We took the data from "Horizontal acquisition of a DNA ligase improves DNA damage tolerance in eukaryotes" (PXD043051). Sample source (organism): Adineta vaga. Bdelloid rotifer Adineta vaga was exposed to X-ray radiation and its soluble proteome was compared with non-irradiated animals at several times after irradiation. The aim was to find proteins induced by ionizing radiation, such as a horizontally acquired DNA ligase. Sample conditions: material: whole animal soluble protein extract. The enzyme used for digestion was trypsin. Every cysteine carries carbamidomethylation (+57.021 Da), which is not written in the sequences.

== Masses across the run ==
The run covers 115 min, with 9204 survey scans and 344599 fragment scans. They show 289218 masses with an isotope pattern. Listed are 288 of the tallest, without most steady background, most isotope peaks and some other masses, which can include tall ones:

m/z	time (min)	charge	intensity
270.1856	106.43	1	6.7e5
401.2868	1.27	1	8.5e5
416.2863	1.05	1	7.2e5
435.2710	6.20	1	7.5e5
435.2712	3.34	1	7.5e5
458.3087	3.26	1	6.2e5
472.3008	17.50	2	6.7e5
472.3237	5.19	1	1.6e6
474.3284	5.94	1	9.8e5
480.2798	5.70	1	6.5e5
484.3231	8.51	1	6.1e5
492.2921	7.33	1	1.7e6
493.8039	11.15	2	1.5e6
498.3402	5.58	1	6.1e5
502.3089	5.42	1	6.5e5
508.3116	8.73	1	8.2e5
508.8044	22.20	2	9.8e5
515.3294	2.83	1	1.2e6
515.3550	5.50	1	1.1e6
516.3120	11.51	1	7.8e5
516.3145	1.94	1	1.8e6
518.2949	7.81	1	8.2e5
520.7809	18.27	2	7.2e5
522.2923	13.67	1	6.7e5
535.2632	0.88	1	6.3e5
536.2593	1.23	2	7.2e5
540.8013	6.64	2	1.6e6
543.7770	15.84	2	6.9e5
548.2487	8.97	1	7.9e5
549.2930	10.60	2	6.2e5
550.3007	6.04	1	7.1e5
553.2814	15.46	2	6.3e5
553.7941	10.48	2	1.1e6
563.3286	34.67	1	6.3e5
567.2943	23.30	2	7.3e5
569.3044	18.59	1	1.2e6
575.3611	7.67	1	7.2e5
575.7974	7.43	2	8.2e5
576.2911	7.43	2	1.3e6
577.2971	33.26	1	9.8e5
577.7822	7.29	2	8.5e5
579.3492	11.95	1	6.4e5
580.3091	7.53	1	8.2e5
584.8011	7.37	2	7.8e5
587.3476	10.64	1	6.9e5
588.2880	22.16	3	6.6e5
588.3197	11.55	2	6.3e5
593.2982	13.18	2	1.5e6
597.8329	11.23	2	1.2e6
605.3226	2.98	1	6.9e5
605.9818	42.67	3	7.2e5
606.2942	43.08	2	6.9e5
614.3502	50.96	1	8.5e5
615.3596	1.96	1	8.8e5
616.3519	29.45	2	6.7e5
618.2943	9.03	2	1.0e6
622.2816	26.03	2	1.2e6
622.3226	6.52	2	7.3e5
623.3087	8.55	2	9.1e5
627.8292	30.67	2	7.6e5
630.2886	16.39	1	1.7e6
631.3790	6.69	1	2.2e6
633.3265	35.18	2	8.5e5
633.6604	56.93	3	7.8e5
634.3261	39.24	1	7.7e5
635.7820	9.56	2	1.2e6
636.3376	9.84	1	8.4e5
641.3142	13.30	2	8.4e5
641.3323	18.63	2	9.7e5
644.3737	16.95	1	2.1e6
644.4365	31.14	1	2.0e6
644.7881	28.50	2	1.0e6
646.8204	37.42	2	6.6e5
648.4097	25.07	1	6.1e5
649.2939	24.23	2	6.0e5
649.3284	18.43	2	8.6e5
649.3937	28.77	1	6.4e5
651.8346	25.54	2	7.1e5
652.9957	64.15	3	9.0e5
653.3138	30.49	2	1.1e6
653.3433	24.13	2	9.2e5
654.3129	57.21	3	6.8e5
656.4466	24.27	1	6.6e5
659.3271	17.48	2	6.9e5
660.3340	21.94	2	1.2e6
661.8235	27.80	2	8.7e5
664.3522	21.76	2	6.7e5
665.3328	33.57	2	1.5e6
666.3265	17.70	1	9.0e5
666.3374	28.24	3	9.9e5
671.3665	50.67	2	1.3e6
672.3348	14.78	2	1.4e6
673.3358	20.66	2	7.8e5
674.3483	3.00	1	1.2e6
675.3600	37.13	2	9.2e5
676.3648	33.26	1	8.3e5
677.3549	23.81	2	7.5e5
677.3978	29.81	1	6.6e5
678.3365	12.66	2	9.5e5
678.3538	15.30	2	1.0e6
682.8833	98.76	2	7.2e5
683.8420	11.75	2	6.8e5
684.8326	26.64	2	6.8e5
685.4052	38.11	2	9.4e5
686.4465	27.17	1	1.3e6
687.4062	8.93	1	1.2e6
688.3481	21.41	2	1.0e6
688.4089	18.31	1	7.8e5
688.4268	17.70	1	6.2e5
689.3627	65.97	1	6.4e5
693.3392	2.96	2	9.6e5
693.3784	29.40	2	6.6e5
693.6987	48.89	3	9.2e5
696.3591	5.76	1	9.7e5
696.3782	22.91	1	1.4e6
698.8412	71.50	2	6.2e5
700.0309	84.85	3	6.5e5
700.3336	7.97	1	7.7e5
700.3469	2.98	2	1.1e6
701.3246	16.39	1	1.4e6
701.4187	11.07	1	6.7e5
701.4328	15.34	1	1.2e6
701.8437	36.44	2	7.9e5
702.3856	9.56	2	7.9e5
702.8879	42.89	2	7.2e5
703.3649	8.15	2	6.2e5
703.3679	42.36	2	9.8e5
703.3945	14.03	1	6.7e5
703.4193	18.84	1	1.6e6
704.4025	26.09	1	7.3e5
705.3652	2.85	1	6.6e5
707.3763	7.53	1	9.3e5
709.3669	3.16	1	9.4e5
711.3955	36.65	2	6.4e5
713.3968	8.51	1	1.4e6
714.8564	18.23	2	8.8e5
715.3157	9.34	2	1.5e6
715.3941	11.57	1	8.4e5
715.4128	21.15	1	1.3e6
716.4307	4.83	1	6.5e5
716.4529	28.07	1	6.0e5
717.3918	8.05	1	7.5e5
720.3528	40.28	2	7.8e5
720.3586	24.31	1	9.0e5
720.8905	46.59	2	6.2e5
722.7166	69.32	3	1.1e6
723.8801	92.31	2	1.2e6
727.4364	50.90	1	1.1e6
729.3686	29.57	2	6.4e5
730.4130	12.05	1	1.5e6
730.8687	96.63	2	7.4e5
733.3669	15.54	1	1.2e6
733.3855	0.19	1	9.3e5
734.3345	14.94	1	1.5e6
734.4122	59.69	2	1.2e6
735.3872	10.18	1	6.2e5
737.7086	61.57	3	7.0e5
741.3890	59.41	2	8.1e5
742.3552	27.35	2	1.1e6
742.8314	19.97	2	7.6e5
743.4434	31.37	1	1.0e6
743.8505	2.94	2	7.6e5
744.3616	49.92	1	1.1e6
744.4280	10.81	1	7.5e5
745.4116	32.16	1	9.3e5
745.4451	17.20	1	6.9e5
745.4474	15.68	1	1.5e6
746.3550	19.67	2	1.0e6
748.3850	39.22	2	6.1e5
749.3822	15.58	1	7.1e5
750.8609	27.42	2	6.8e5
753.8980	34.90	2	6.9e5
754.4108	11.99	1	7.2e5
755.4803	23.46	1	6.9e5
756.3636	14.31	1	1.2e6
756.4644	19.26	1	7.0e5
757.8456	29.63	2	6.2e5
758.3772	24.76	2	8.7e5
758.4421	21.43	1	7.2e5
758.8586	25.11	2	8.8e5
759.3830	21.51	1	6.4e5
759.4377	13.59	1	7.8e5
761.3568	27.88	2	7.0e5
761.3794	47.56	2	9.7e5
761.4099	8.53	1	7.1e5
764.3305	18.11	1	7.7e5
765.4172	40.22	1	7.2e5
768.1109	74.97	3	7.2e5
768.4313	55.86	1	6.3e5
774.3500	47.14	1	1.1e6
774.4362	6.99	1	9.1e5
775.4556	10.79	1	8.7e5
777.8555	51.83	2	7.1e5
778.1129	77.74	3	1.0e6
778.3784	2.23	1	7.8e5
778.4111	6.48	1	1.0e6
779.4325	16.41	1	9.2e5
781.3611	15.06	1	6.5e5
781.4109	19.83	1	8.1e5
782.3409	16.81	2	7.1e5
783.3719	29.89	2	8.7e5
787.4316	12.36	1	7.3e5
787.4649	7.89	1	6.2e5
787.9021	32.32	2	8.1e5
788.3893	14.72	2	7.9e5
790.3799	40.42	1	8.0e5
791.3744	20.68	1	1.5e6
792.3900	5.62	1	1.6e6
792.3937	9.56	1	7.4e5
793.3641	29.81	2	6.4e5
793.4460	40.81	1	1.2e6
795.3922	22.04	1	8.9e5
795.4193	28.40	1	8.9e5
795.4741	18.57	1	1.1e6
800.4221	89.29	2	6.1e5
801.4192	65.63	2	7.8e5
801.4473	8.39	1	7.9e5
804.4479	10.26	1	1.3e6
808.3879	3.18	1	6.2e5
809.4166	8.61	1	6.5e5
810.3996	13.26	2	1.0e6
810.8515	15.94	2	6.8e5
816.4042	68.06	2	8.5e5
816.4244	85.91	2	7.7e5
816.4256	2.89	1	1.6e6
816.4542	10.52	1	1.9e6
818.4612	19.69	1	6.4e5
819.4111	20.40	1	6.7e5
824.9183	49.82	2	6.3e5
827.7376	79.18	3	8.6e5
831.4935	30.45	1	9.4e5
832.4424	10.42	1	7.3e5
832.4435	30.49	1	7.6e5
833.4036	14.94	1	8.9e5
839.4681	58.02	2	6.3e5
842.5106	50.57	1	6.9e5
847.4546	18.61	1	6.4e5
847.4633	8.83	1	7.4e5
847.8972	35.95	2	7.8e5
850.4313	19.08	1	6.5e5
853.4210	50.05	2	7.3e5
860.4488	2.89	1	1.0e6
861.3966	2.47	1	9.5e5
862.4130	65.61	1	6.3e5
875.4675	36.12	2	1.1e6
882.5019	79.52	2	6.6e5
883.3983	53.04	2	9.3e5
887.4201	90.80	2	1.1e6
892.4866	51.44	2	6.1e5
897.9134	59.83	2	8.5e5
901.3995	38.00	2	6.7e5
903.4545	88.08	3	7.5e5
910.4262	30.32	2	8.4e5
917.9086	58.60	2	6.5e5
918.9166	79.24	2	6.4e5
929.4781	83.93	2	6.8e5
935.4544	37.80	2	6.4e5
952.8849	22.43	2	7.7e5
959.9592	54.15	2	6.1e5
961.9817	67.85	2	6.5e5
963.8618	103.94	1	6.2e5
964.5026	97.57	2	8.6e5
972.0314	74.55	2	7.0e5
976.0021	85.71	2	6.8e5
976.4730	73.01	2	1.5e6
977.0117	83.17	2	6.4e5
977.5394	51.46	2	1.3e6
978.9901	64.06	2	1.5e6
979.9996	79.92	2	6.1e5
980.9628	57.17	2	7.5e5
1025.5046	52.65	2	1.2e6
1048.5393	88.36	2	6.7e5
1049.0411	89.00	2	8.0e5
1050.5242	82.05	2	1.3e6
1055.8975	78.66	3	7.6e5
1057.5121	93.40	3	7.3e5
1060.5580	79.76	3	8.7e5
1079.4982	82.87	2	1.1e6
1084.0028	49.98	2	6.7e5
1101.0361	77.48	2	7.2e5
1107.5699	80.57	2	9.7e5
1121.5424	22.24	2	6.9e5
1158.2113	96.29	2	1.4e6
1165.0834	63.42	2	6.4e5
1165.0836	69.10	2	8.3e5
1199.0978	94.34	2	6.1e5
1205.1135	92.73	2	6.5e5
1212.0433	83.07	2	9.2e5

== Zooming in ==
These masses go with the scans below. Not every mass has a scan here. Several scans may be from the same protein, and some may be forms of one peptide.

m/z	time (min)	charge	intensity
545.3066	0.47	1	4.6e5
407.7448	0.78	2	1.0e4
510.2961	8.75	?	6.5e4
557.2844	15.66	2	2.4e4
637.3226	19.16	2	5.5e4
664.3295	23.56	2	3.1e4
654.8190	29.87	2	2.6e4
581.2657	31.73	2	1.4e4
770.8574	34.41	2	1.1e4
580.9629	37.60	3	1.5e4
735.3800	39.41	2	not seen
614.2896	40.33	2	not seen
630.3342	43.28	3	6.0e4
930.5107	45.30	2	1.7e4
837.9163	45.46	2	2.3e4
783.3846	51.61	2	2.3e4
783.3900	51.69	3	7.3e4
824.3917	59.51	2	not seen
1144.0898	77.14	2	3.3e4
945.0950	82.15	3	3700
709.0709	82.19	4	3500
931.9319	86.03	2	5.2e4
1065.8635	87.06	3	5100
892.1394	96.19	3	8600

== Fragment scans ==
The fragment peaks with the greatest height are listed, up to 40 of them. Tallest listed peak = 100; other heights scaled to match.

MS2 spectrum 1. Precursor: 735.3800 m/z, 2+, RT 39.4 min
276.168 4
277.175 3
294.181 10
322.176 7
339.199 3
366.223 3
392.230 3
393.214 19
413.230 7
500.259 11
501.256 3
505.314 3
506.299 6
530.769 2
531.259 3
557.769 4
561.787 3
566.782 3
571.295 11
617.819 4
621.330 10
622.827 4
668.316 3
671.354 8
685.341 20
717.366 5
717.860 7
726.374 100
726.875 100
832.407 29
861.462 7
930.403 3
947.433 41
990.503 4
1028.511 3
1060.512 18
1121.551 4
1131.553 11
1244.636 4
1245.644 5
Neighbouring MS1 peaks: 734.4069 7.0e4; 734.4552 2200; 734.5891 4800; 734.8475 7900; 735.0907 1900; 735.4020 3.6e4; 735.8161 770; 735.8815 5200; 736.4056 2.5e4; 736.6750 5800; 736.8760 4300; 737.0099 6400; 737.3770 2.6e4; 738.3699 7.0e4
Fragment annotation: y2 at 276.17, b3-NH3 at 322.18, b3 at 339.20, b4-H2O at 392.23, b4-NH3 at 393.21, y3 at 413.23, y4 at 500.26, b5-H2O at 505.31, b5-NH3 at 506.30, y9++ at 530.77, y10-NH3++ at 557.77, y5 at 571.30, b6-NH3 at 621.33, y11++ at 622.83, y6-NH3 at 668.32, y12++ at 671.35, y6 at 685.34, precursor-H2O++ at 726.37, precursor-NH3++ at 726.88, y7 at 832.41, y8-NH3 at 930.40, y8 at 947.43, y9 at 1060.51, y10 at 1131.55, y11 at 1244.64, y11 isotope at 1245.64
Putative peptide: QPLALDFNASHTR
Est. probability: 99%
Protein: Uncharacterized protein (EDS130_LOCUS41076, A0A815RBX8, Adineta ricciae)

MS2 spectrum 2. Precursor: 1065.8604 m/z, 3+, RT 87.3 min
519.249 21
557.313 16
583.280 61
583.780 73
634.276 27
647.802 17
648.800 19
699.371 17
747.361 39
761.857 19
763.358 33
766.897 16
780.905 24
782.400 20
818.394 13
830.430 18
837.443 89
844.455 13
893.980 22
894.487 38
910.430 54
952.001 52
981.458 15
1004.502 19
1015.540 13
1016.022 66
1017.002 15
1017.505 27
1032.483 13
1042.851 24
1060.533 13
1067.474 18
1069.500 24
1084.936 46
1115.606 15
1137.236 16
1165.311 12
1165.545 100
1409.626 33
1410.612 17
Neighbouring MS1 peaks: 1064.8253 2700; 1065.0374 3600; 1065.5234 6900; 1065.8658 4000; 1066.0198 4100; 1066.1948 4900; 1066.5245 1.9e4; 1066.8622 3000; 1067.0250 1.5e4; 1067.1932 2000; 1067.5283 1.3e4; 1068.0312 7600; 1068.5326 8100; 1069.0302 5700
Fragment annotation: y4 at 519.25, b5 at 557.31, y10++ at 583.28, y10++ isotope at 583.78, y5 at 634.28, y11++ at 647.80, b13++ at 699.37, y6 at 747.36, y13++ at 761.86, b14++ at 780.91, y14++ at 818.39, b7 at 830.43, b15++ at 837.44, b16++ at 893.98, b16++ isotope at 894.49, y7 at 910.43, y8 at 981.46, b9 at 1015.54, b18++ at 1016.02, y10 at 1165.55, y12 at 1409.63
Putative peptide: VALCLCLGKPADVYLIDEPSAYLDSEQR
Est. probability: 99%
Protein: ATP-binding cassette sub-family E member 1 (EDS130_LOCUS12047, A0A814CQ86, Adineta ricciae)

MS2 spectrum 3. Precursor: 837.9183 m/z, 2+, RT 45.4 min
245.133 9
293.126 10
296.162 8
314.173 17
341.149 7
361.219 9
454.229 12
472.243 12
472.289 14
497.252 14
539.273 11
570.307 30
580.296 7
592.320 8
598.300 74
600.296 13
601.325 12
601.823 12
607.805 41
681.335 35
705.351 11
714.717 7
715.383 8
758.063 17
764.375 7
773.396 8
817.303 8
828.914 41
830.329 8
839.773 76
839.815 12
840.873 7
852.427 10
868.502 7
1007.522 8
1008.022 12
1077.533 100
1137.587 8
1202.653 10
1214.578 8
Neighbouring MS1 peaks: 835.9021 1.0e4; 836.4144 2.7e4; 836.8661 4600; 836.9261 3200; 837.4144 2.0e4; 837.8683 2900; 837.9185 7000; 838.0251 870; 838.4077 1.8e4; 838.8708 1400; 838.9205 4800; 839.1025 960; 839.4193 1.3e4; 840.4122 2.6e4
Fragment annotation: b3-H2O at 296.16, b3 at 314.17, y3 at 361.22, y9++ at 539.27, a5 at 570.31, b5-H2O at 580.30, b5 at 598.30, b10++ at 600.30, y10++ at 607.81, y11++ at 681.34, y6 at 705.35, y13-H2O++ at 764.38, y13++ at 773.40, precursor-H2O++ at 828.91, y7 at 852.43, y9 at 1077.53, y10 at 1214.58
Putative peptide: EAIFHPQFQTDVSR
Est. probability: 99%
Protein: ATP-binding cassette sub-family E member 1 (EDS130_LOCUS12047, A0A814CQ86, Adineta ricciae)

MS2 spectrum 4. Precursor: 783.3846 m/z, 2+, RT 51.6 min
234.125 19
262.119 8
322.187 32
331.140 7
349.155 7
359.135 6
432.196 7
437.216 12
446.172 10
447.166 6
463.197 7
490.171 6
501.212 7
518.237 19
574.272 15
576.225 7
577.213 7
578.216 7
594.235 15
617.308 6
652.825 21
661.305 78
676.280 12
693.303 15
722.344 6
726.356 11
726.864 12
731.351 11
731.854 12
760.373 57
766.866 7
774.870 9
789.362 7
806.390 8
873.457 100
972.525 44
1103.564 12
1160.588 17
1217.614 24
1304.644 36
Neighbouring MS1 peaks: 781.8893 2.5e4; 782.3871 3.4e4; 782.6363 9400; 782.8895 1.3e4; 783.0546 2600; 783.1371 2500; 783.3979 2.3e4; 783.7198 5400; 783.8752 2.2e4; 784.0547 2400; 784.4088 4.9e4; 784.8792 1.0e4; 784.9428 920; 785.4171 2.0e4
Fragment annotation: a2 at 234.13, b2 at 262.12, y2 at 322.19, y3 at 437.22, y4 at 574.27, b6-H2O at 576.23, b6-NH3 at 577.21, b6 at 594.24, y11++ at 617.31, y12++ at 652.83, y5 at 661.31, b7-NH3 at 676.28, b7 at 693.30, y13++ at 726.36, y13++ isotope at 726.86, y6 at 760.37, precursor-NH3++ at 774.87, b8-NH3 at 789.36, b8 at 806.39, y7 at 873.46, y8 at 972.53, y12 at 1304.64
Putative peptide: NFAGGM(+15.99)VLVSHDFR
Est. probability: 99%
Protein: ABC transporter domain-containing protein (XAT740_LOCUS1069, A0A813Q8C7, Adineta ricciae)

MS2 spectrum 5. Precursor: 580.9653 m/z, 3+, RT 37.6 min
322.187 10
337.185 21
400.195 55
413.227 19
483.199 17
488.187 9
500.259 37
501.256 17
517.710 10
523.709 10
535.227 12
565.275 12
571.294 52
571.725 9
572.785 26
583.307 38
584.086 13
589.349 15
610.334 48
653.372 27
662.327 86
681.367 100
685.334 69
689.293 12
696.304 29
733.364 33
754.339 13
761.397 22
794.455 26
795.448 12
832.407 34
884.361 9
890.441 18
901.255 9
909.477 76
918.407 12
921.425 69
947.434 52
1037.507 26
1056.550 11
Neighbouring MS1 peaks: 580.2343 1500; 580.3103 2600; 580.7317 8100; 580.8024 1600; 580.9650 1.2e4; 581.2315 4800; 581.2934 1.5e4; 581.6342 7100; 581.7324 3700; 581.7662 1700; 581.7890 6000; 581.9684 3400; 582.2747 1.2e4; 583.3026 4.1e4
Relative to scan 1, the neutral mass is about 271.13 Da heavier. Shared peaks include scan 1's y3, y4, y5, y6, y7 and y8. Moved by the same mass: that scan's b3 to 610.33 (b5 here).
Fragment annotation: b3 at 400.20, y3 at 413.23, y4 at 500.26, y5 at 571.29, b5 at 610.33, a6 at 653.37, b6 at 681.37, y6 at 685.33, b13++ at 733.36, b7 at 794.46, y7 at 832.41, b8 at 909.48, y8 at 947.43, b9 at 1056.55
Putative peptide: DRQPLALDFNASHTR
Est. probability: 99%
Protein: Uncharacterized protein (EDS130_LOCUS41076, A0A815RBX8, Adineta ricciae)

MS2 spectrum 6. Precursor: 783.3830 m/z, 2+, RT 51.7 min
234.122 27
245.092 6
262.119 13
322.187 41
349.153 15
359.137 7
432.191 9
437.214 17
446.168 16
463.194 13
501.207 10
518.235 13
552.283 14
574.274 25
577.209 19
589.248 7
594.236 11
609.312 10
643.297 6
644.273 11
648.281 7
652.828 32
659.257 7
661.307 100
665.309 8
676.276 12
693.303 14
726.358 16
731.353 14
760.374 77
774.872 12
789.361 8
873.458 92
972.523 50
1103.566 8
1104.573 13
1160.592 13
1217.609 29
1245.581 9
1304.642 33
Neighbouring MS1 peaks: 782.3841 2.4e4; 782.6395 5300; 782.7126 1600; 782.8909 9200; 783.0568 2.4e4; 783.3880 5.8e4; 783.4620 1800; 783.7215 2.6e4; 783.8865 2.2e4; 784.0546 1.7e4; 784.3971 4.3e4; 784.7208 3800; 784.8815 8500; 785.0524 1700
Same precursor as scan 4 and at about the same time. Recurring here: scan 4's y4, y5, y6, y7, y8, y12, y12++ and y13++.
Fragment annotation: a2 at 234.12, b2-NH3 at 245.09, b2 at 262.12, y2 at 322.19, y3 at 437.21, y4 at 574.27, b6-NH3 at 577.21, b6 at 594.24, y5-H2O at 643.30, y5-NH3 at 644.27, y12++ at 652.83, y5 at 661.31, a7 at 665.31, b7-NH3 at 676.28, b7 at 693.30, y13++ at 726.36, y6 at 760.37, precursor-NH3++ at 774.87, b8-NH3 at 789.36, y7 at 873.46, y8 at 972.52, y12 at 1304.64
Putative peptide: NFAGGM(+15.99)VLVSHDFR
Est. probability: 99%
Protein: ABC transporter domain-containing protein (XAT740_LOCUS1069, A0A813Q8C7, Adineta ricciae)

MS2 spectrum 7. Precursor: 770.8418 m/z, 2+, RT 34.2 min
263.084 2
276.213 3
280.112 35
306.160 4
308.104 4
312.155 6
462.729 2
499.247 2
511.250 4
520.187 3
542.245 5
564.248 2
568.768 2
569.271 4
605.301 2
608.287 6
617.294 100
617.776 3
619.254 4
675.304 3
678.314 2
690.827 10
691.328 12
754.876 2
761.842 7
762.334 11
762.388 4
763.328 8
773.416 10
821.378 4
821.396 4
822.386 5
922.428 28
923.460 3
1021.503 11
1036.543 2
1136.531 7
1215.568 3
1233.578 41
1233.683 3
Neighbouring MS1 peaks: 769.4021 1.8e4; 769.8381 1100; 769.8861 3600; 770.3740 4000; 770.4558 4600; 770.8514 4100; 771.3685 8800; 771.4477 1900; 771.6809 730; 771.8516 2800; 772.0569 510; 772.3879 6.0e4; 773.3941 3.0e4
Fragment annotation: a2 at 280.11, y2 at 306.16, b2 at 308.10, int(PDV) at 312.16, y8++ at 511.25, b4 at 520.19, int(PDVTE) at 542.25, y4 at 564.25, y9++ at 568.77, y10-H2O++ at 608.29, y10++ at 617.29, b5 at 619.25, y5-NH3 at 675.30, y11++ at 690.83, y11++ isotope at 691.33, precursor-H2O++ at 761.84, precursor-NH3++ at 762.33, y6 at 821.38, y7 at 922.43, y8 at 1021.50, y9 at 1136.53, y10-H2O at 1215.57, y10 at 1233.58
Putative peptide: CFPDVTEKEEMR
Est. probability: 99%
Protein: ABC transporter domain-containing protein (XAT740_LOCUS1069, A0A813Q8C7, Adineta ricciae)

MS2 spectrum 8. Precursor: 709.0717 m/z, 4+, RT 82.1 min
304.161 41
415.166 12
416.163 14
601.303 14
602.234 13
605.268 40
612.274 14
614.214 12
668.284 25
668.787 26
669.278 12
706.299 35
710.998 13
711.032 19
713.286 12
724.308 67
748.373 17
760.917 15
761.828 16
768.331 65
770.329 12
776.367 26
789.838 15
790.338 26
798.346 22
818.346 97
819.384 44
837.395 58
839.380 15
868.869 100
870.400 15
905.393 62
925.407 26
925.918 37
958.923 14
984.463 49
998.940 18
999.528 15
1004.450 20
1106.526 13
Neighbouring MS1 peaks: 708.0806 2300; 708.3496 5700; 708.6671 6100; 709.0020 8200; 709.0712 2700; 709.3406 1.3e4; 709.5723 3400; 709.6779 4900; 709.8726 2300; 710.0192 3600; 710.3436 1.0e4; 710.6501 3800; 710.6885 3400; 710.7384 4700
Fragment annotation: y2 at 304.16, int(PGME) at 415.17, int(HYWD) at 602.23, y4 at 605.27, y10++ at 668.28, y10++ isotope at 668.79, b7-H2O at 706.30, b7 at 724.31, y5 at 768.33, y12++ at 789.84, y12++ isotope at 790.34, y13++ at 818.35, b8-H2O at 819.38, b8 at 837.40, y14++ at 868.87, y6 at 905.39, y15++ at 925.41, b9 at 984.46, y16++ at 998.94, y7 at 1004.45
Putative peptide: AHPGMETLFLTGGWDDTVHYWDER
Est. probability: 99%
Protein: Uncharacterized protein (EDS130_LOCUS41076, A0A815RBX8, Adineta ricciae)

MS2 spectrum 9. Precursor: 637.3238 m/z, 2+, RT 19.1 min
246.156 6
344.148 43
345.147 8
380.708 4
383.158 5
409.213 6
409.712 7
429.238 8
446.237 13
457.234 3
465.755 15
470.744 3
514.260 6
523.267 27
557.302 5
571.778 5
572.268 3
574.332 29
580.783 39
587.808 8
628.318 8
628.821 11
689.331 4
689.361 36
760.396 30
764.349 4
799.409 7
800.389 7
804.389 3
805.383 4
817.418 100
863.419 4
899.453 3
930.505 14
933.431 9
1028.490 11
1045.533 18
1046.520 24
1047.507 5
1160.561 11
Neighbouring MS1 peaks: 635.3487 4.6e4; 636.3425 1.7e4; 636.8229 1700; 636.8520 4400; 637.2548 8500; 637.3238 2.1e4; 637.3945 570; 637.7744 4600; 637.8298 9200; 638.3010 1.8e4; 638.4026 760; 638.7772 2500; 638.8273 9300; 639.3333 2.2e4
Fragment annotation: y2 at 246.16, b3 at 344.15, y7++ at 380.71, y8++ at 409.21, a4 at 429.24, y4 at 446.24, b4 at 457.23, y9++ at 465.76, b5 at 514.26, y10++ at 523.27, y5-NH3 at 557.30, y11-H2O++ at 571.78, y11-NH3++ at 572.27, y5 at 574.33, y11++ at 580.78, precursor-H2O++ at 628.32, precursor-NH3++ at 628.82, y6 at 689.36, y7 at 760.40, y8-H2O at 799.41, y8-NH3 at 800.39, y8 at 817.42, b9 at 899.45, y9 at 930.51, b10 at 1028.49, y10 at 1045.53, y11 at 1160.56
Putative peptide: LDDLGADKAEAR
Est. probability: 99%
Protein: ABC transporter domain-containing protein (XAT740_LOCUS1069, A0A813Q8C7, Adineta ricciae)

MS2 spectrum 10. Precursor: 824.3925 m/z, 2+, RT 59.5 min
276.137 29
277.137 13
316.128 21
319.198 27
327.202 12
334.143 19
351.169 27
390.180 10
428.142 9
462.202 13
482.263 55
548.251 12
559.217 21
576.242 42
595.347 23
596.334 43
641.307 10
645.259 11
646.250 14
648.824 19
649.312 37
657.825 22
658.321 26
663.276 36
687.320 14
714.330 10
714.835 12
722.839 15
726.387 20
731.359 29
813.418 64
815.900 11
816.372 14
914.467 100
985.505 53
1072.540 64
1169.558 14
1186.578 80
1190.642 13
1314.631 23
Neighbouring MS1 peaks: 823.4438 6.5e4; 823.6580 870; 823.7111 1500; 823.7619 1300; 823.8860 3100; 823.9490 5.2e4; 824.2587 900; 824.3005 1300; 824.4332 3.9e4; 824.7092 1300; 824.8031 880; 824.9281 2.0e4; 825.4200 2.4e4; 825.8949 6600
Fragment annotation: int(FQ) at 276.14, b3-H2O at 316.13, y3 at 319.20, b3 at 334.14, int(FQN) at 390.18, b4 at 462.20, y4 at 482.26, a5 at 548.25, b5-NH3 at 559.22, b5 at 576.24, y5 at 595.35, b6-H2O at 645.26, b6-NH3 at 646.25, y12-H2O++ at 648.82, y12-NH3++ at 649.31, y12++ at 657.83, y12++ isotope at 658.32, b6 at 663.28, y13-NH3++ at 722.84, y6 at 726.39, y13++ at 731.36, y7 at 813.42, y8 at 914.47, y9 at 985.51, y10 at 1072.54, y11-NH3 at 1169.56, y11 at 1186.58, y12 at 1314.63
Putative peptide: DAFQNSATSMLYATK
Est. probability: 99%
Protein: Uncharacterized protein (EDS130_LOCUS41076, A0A815RBX8, Adineta ricciae)

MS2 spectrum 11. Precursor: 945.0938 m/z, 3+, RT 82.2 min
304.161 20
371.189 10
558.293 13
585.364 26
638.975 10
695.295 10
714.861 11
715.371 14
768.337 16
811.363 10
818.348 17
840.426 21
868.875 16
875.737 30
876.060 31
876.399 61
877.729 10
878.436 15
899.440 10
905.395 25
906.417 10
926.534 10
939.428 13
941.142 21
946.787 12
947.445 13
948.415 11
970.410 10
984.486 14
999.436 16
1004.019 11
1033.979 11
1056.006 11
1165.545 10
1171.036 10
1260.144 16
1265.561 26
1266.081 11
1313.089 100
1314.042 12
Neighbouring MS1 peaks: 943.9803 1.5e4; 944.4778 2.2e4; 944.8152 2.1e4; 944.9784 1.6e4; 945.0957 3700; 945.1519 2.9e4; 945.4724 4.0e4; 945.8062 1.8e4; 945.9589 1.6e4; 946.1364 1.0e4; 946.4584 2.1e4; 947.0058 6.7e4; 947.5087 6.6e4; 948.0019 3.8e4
Same neutral mass as scan 8, in a different charge state and at about the same time. Shared peaks include scan 8's y2, y5, y6, y13++ and y14++.
Fragment annotation: y2 at 304.16, y5 at 768.34, y13++ at 818.35, y14++ at 868.88, y22+++ at 875.74, y6 at 905.40, b17-H2O++ at 906.42, precursor-NH3+++ at 939.43, b22++ at 1265.56, y22++ at 1313.09
Putative peptide: AHPGMETLFLTGGWDDTVHYWDER
Est. probability: 90%
Protein: Uncharacterized protein (EDS130_LOCUS41076, A0A815RBX8, Adineta ricciae)

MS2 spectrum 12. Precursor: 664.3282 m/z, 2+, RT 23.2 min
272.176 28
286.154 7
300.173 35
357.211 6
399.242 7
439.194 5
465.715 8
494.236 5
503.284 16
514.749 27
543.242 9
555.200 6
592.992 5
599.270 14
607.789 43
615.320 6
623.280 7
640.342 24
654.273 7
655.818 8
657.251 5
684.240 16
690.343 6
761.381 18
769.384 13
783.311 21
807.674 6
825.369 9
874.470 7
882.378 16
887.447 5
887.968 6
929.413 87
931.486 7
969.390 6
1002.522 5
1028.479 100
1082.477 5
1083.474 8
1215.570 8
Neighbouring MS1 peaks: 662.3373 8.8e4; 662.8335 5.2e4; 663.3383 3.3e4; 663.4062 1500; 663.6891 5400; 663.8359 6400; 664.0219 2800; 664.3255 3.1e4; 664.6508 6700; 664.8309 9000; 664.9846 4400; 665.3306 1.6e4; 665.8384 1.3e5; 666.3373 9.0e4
Fragment annotation: a2 at 272.18, b2 at 300.17, y3-H2O at 357.21, int(HQEV) at 494.24, y4 at 503.28, y8++ at 514.75, y9-NH3++ at 599.27, y9++ at 607.79, y5 at 640.34, precursor-NH3++ at 655.82, b6 at 825.37, y8 at 1028.48, b8 at 1082.48
Putative peptide: IWICDHQEVK
Est. probability: 99%
Protein: a variant or close relative of ABC transporter domain-containing protein (XAT740_LOCUS1069, A0A813Q8C7, Adineta ricciae)

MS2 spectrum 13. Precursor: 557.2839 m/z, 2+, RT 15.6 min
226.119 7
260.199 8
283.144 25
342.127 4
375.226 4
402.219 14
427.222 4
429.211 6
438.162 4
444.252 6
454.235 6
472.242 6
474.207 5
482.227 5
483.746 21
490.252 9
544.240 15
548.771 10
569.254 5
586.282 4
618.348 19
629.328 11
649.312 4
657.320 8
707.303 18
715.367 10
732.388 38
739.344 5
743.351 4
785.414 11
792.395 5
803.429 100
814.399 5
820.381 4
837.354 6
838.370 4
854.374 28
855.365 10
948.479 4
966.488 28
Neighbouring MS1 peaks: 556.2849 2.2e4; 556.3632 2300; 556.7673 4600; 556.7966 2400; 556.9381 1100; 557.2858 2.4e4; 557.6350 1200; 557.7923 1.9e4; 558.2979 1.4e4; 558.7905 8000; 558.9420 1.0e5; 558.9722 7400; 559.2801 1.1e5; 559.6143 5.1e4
Fragment annotation: y2 at 260.20, a2 at 283.14, y3 at 375.23, y7++ at 402.22, int(ANKD) at 429.21, y4-H2O at 472.24, y8++ at 483.75, y4 at 490.25, precursor-NH3++ at 548.77, y5 at 618.35, y6-NH3 at 715.37, y6 at 732.39, b6 at 739.34, y7-H2O at 785.41, y7 at 803.43, b7-NH3 at 837.35, b7 at 854.37, y8-H2O at 948.48, y8 at 966.49
Putative peptide: FYANKDDLK
Est. probability: 99%
Protein: Uncharacterized protein (EDS130_LOCUS41076, A0A815RBX8, Adineta ricciae)

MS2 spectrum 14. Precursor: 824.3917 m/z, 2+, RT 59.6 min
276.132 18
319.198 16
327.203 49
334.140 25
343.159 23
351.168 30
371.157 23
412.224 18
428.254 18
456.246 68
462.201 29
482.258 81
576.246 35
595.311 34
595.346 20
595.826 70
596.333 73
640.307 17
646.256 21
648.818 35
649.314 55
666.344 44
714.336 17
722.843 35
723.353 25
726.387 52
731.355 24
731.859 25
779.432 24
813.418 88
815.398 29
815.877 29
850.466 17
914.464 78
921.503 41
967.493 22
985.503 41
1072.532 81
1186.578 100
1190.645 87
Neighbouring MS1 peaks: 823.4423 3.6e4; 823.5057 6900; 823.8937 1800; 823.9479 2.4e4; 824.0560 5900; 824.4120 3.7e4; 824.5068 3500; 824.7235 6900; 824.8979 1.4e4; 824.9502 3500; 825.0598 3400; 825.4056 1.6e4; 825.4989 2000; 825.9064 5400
The same precursor as scan 10 and at about the same time. The peaks in common include scan 10's y5, y6, y7, y8, y9, y10, y11 and y13++.
Fragment annotation: int(FQ) at 276.13, y3 at 319.20, b3 at 334.14, b4 at 462.20, y4 at 482.26, b5 at 576.25, y5 at 595.35, y12-H2O++ at 648.82, y12-NH3++ at 649.31, y13-NH3++ at 722.84, y6 at 726.39, y13++ at 731.36, y13++ isotope at 731.86, y7 at 813.42, precursor-NH3++ at 815.88, y8 at 914.46, y9-H2O at 967.49, y9 at 985.50, y10 at 1072.53, y11 at 1186.58
Putative peptide: DAFQNSATSMLYATK
Est. probability: 99%
Protein: Uncharacterized protein (EDS130_LOCUS41076, A0A815RBX8, Adineta ricciae)
Looks chimeric with: LINEPSAAAIAYGLDK, charge 2, m/z 823.45; its peaks: y5 at 595.31, y6 at 666.34, y7 at 779.43, y8 at 850.47, y9 at 921.50

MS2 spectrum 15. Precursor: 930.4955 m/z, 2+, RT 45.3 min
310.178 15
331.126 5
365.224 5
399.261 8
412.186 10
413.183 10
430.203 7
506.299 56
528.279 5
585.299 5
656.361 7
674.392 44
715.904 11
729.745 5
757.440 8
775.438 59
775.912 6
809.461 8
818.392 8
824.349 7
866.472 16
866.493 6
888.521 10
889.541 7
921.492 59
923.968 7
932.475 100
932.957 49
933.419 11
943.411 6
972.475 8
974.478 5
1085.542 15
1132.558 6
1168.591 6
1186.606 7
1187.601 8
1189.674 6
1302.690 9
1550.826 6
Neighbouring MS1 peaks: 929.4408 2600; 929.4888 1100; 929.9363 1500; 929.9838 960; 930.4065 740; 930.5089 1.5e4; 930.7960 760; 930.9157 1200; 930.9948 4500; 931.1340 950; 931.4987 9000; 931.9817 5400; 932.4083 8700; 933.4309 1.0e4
Fragment annotation: y2 at 310.18, b3 at 331.13, int(ALIT) at 399.26, b4-H2O at 412.19, y4 at 506.30, b11-NH3++ at 585.30, y6 at 674.39, y13++ at 715.90, y7 at 775.44, b15++ at 775.91, y8 at 888.52, precursor-H2O++ at 921.49, b9 at 972.48, b10 at 1085.54, b11-H2O at 1168.59, b11 at 1186.61, b11 isotope at 1187.60, y12 at 1302.69, b15 at 1550.83
Putative peptide: ENSVKDDALITPAPVYK
Est. probability: 99%
Protein: Tumor susceptibility gene 101 protein (VCS650_LOCUS32786, A0A815G221, Adineta steineri)

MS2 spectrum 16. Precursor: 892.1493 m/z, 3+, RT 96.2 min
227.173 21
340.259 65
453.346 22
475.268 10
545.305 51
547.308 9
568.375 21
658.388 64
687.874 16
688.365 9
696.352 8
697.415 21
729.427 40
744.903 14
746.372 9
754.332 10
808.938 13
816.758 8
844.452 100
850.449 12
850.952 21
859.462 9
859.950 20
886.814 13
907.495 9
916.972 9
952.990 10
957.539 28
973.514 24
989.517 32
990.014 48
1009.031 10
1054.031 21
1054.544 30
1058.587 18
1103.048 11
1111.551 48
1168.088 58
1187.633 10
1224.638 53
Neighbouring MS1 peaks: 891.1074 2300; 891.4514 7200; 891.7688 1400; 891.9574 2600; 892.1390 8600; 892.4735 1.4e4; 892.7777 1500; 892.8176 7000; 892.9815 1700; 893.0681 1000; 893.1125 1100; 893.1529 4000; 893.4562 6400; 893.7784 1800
Fragment annotation: b2 at 227.17, b3 at 340.26, b4 at 453.35, y5 at 545.31, b5 at 568.38, y6 at 658.39, b12++ at 687.87, b6 at 697.42, y7 at 729.43, b14++ at 808.94, y22+++ at 816.76, y8 at 844.45, b15-H2O++ at 850.45, b15-NH3++ at 850.95, b15++ at 859.46, b16-NH3++ at 907.50, y9 at 957.54, b17++ at 973.51, y18++ at 989.52, y18++ isotope at 990.01, b18++ at 1009.03, y19++ at 1054.03, y10 at 1058.59, y20-NH3++ at 1103.05, y20++ at 1111.55, y21++ at 1168.09, y11 at 1187.63, y22++ at 1224.64
Putative peptide: LLLLDEPTNHLDIETIDALADAIR
Est. probability: 99%
Protein: ABC transporter domain-containing protein (XAT740_LOCUS1069, A0A813Q8C7, Adineta ricciae)

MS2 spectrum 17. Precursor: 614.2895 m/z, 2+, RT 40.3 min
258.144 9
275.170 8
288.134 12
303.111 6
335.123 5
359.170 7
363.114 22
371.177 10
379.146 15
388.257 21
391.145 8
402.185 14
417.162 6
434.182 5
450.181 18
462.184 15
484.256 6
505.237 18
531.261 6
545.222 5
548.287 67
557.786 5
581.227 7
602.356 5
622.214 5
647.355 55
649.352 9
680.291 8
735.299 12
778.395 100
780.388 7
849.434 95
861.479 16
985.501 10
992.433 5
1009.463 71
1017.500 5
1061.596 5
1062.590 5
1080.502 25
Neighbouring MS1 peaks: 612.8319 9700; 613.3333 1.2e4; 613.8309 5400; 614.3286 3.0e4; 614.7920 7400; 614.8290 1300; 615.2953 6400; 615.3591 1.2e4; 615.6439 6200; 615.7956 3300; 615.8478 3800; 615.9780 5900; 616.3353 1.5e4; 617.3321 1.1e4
Fragment annotation: y2-NH3 at 258.14, y2 at 275.17, int(ACA) at 303.11, int(CAM) at 363.11, b3 at 379.15, y3 at 388.26, int(MVC) at 391.15, int(CIQ) at 402.19, b4 at 450.18, int(CAMV) at 462.18, y8++ at 505.24, y4-NH3 at 531.26, y4 at 548.29, b5 at 581.23, y5 at 647.36, b6 at 680.29, y6 at 778.40, y7 at 849.43, y8-NH3 at 992.43, y8 at 1009.46, y9 at 1080.50
Putative peptide: FACAMVCIQK
Est. probability: 99%
Protein: ATP-binding cassette sub-family E member 1 (EDS130_LOCUS12047, A0A814CQ86, Adineta ricciae)

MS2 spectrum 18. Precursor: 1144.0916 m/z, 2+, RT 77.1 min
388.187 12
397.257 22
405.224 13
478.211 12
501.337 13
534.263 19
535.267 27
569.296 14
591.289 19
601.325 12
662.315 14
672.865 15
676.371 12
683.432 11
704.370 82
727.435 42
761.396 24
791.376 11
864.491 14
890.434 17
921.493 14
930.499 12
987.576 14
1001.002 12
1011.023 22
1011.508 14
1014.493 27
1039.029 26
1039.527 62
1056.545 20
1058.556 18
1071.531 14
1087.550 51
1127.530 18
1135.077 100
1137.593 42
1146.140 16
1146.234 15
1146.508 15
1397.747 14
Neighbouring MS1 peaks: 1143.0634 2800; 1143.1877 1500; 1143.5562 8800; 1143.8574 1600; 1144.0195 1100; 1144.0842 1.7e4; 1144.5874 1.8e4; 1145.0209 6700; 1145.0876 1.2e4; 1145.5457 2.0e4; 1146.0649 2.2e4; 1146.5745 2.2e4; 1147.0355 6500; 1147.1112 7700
Fragment annotation: none
Putative peptide: none found

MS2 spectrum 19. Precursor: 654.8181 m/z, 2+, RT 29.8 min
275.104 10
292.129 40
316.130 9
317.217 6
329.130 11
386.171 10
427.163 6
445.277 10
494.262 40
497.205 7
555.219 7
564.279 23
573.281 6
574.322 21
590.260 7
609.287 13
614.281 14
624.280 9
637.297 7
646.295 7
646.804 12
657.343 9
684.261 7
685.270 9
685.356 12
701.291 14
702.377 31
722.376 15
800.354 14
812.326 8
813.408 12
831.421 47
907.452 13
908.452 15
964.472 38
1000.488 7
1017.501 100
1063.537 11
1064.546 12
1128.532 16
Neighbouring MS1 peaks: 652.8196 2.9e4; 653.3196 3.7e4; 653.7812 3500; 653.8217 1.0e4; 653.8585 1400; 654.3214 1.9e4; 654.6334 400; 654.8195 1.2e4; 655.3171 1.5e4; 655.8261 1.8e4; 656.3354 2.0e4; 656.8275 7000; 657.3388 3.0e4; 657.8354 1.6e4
Fragment annotation: b2-NH3 at 275.10, b2 at 292.13, int(WE) at 316.13, y3 at 317.22, y4 at 445.28, y9-H2O++ at 564.28, y9++ at 573.28, y5 at 574.32, precursor-NH3++ at 646.30, y6-NH3 at 685.36, y6 at 702.38, y7-H2O at 813.41, y7 at 831.42, y8 at 1017.50, y9-NH3 at 1128.53
Putative peptide: YQWEQEQVAK
Est. probability: 99%
Protein: ABC transporter domain-containing protein (XAT740_LOCUS1069, A0A813Q8C7, Adineta ricciae)

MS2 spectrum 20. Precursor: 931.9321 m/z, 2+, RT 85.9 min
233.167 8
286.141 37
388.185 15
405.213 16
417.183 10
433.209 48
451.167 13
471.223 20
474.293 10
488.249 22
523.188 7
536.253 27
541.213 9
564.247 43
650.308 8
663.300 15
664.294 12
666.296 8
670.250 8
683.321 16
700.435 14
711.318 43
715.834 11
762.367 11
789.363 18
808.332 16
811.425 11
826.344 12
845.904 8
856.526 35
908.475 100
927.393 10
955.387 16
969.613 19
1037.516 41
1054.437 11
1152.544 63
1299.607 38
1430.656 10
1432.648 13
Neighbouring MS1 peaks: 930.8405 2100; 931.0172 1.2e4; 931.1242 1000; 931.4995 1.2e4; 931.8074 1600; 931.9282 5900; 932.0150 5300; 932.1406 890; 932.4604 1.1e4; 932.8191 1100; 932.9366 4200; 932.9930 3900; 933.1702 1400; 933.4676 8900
Fragment annotation: b3 at 286.14, a4 at 405.21, b4 at 433.21, y4 at 474.29, int(MFDE) at 523.19, a5 at 536.25, int(FMFD) at 541.21, b5 at 564.25, y11++ at 650.31, int(PSSYLD) at 663.30, a6 at 683.32, b6 at 711.32, y12++ at 715.83, y13++ at 789.36, b7-H2O at 808.33, y7 at 811.43, b7 at 826.34, y14++ at 845.90, y8 at 908.48, a8 at 927.39, b8 at 955.39, y9 at 1037.52, y10 at 1152.54, y11 at 1299.61, y12 at 1430.66
Putative peptide: GDIFMFDEPSSYLDVK
Est. probability: 99%
Protein: ATP-binding cassette sub-family E member 1 (EDS130_LOCUS12047, A0A814CQ86, Adineta ricciae)

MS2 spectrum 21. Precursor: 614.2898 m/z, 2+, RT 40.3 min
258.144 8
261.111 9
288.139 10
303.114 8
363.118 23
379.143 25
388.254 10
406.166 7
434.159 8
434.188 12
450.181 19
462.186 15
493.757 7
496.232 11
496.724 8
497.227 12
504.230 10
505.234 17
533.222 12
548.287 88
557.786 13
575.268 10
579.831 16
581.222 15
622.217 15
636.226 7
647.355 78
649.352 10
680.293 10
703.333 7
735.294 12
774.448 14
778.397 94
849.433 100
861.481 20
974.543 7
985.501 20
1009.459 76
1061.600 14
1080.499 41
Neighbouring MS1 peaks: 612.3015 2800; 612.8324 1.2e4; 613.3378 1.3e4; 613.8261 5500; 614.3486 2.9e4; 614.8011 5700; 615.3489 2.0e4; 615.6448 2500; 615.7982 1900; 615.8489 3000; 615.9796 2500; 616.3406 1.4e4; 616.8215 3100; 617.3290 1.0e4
The same precursor as scan 17 and at about the same time. Shared peaks include scan 17's y3, y4, y5, y6, y7, y8, y8++ and y9.
Fragment annotation: y2-NH3 at 258.14, int(ACA) at 303.11, int(CAM) at 363.12, b3 at 379.14, y3 at 388.25, b4 at 450.18, int(CAMV) at 462.19, y8-NH3++ at 496.72, int(MVCI) at 504.23, y8++ at 505.23, y4 at 548.29, b5 at 581.22, y5 at 647.36, b6 at 680.29, y6 at 778.40, y7 at 849.43, y8 at 1009.46, y9 at 1080.50
Putative peptide: FACAMVCIQK
Est. probability: 99%
Protein: ATP-binding cassette sub-family E member 1 (EDS130_LOCUS12047, A0A814CQ86, Adineta ricciae)

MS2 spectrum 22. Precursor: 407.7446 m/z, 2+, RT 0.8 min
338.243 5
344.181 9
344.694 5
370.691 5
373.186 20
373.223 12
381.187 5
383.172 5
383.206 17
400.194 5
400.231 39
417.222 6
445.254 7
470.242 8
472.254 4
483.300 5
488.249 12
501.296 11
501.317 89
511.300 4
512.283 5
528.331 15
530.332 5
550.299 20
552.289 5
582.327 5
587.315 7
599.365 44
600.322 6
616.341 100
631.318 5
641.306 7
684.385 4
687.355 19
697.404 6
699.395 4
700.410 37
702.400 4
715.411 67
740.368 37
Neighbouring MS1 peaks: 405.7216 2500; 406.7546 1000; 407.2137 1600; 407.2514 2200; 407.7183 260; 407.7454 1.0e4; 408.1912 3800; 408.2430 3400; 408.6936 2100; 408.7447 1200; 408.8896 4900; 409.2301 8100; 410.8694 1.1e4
Fragment annotation: int(DTR) at 373.19, int(VDTR) at 472.25, y4-H2O at 483.30, y4 at 501.32, y5 at 616.34, y6-H2O at 697.40, y6 at 715.41
Putative peptide: VVDTRPK
Est. probability: 40%
Protein: Uncharacterized protein (EDS130_LOCUS41076, A0A815RBX8, Adineta ricciae), if the peptide is right

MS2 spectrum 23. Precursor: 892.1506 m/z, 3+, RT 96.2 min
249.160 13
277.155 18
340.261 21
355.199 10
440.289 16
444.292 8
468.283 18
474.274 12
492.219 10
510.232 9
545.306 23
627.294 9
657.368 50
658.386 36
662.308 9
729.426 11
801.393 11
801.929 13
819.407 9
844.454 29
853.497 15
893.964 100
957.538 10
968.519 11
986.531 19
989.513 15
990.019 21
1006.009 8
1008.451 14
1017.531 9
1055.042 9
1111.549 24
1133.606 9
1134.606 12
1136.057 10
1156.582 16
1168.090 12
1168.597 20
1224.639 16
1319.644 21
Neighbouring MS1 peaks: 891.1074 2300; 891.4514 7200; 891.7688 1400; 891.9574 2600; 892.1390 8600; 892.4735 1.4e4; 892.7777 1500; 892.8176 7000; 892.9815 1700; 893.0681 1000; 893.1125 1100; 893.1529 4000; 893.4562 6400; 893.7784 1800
The same precursor as scan 16 and at about the same time. Shared peaks include that scan's y6, y7, y8, y9, y18++, y20++, y21++ and y22++.
Fragment annotation: b3 at 340.26, y4 at 474.27, y5 at 545.31, y6 at 658.39, y7 at 729.43, y8 at 844.45, y9 at 957.54, y18++ at 989.51, y18++ isotope at 990.02, y20++ at 1111.55, y21++ at 1168.09, y21++ isotope at 1168.60, y22++ at 1224.64
Putative peptide: LLLLDEPTNHLDIETIDALADAIR
Est. probability: 90%
Protein: ABC transporter domain-containing protein (XAT740_LOCUS1069, A0A813Q8C7, Adineta ricciae)

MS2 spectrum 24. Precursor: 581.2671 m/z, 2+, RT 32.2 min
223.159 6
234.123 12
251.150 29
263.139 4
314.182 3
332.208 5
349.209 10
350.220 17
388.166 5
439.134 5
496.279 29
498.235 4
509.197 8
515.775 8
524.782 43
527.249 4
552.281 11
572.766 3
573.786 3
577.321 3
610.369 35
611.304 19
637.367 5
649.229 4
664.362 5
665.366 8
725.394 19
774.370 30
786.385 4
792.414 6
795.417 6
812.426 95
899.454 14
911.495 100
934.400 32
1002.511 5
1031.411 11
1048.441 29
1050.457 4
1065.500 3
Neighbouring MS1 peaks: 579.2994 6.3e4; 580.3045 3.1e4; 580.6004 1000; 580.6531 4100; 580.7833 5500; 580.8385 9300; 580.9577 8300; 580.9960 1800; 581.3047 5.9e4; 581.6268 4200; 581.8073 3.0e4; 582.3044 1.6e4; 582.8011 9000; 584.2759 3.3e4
Fragment annotation: y3 at 349.21, b3 at 388.17, y4 at 496.28, y5 at 611.30, b5-NH3 at 649.23, y6 at 774.37, y7 at 934.40, y8-NH3 at 1031.41, y8 at 1048.44
Putative peptide: INCYDFTTK
Est. probability: 99%
Protein: Uncharacterized protein (EDS130_LOCUS41076, A0A815RBX8, Adineta ricciae)
Looks chimeric with: LHVSDLPGAPR, charge 2, m/z 581.32; its peaks: b2 at 251.15, b3 at 350.22, b5 at 552.28, y6 at 610.37, b6 at 665.37, y7 at 725.39, y8 at 812.43, y9 at 911.50

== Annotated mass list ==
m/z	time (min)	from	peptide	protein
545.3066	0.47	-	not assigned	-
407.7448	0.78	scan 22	VVDTRPK (only a guess)	Uncharacterized protein (A0A815RBX8), if the peptide is right
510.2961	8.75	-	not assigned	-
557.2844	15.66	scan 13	FYANKDDLK	Uncharacterized protein (A0A815RBX8)
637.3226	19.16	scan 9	LDDLGADKAEAR	ABC transporter domain-containing protein (A0A813Q8C7)
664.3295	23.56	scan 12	IWICDHQEVK	a variant or close relative of ABC transporter domain-containing protein (A0A813Q8C7)
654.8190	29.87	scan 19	YQWEQEQVAK	ABC transporter domain-containing protein (A0A813Q8C7)
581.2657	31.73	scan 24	INCYDFTTK	Uncharacterized protein (A0A815RBX8)
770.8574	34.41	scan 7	CFPDVTEKEEMR	ABC transporter domain-containing protein (A0A813Q8C7)
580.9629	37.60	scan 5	DRQPLALDFNASHTR	Uncharacterized protein (A0A815RBX8)
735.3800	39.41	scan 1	QPLALDFNASHTR	Uncharacterized protein (A0A815RBX8)
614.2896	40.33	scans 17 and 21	FACAMVCIQK	ATP-binding cassette sub-family E member 1 (A0A814CQ86)
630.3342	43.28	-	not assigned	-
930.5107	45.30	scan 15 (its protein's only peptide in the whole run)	ENSVKDDALITPAPVYK	Tumor susceptibility gene 101 protein (A0A815G221) (rests on one peptide)
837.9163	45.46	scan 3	EAIFHPQFQTDVSR	ATP-binding cassette sub-family E member 1 (A0A814CQ86)
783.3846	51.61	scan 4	NFAGGM(+15.99)VLVSHDFR	ABC transporter domain-containing protein (A0A813Q8C7)
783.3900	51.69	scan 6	NFAGGM(+15.99)VLVSHDFR	ABC transporter domain-containing protein (A0A813Q8C7)
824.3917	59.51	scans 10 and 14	DAFQNSATSMLYATK	Uncharacterized protein (A0A815RBX8)
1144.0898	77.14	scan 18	not assigned	-
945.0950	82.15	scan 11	AHPGMETLFLTGGWDDTVHYWDER	Uncharacterized protein (A0A815RBX8)
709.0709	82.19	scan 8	AHPGMETLFLTGGWDDTVHYWDER	Uncharacterized protein (A0A815RBX8)
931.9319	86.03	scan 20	GDIFMFDEPSSYLDVK	ATP-binding cassette sub-family E member 1 (A0A814CQ86)
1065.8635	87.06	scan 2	VALCLCLGKPADVYLIDEPSAYLDSEQR	ATP-binding cassette sub-family E member 1 (A0A814CQ86)
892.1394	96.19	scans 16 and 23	LLLLDEPTNHLDIETIDALADAIR	ABC transporter domain-containing protein (A0A813Q8C7)

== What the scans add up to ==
- Scans 1, 5, 8, 10, 11, 13, 14 and 24: 6 peptides of Uncharacterized protein (EDS130_LOCUS41076, A0A815RBX8, Adineta ricciae). These scans cover residues 261-269, 303-317, 327-335, 362-385 and 436-450 of its 518 residues. Scan 22 may belong here too.
- Scans 2, 3, 17, 20 and 21: 4 peptides of ATP-binding cassette sub-family E member 1 (EDS130_LOCUS12047, A0A814CQ86, Adineta ricciae). These scans cover residues 236-261, 445-458 and 481-508 of its 609 residues.
- Scans 4, 6, 7, 9, 12, 16, 19 and 23: 6 peptides of ABC transporter domain-containing protein (XAT740_LOCUS1069, A0A813Q8C7, Adineta ricciae) or of its close relatives.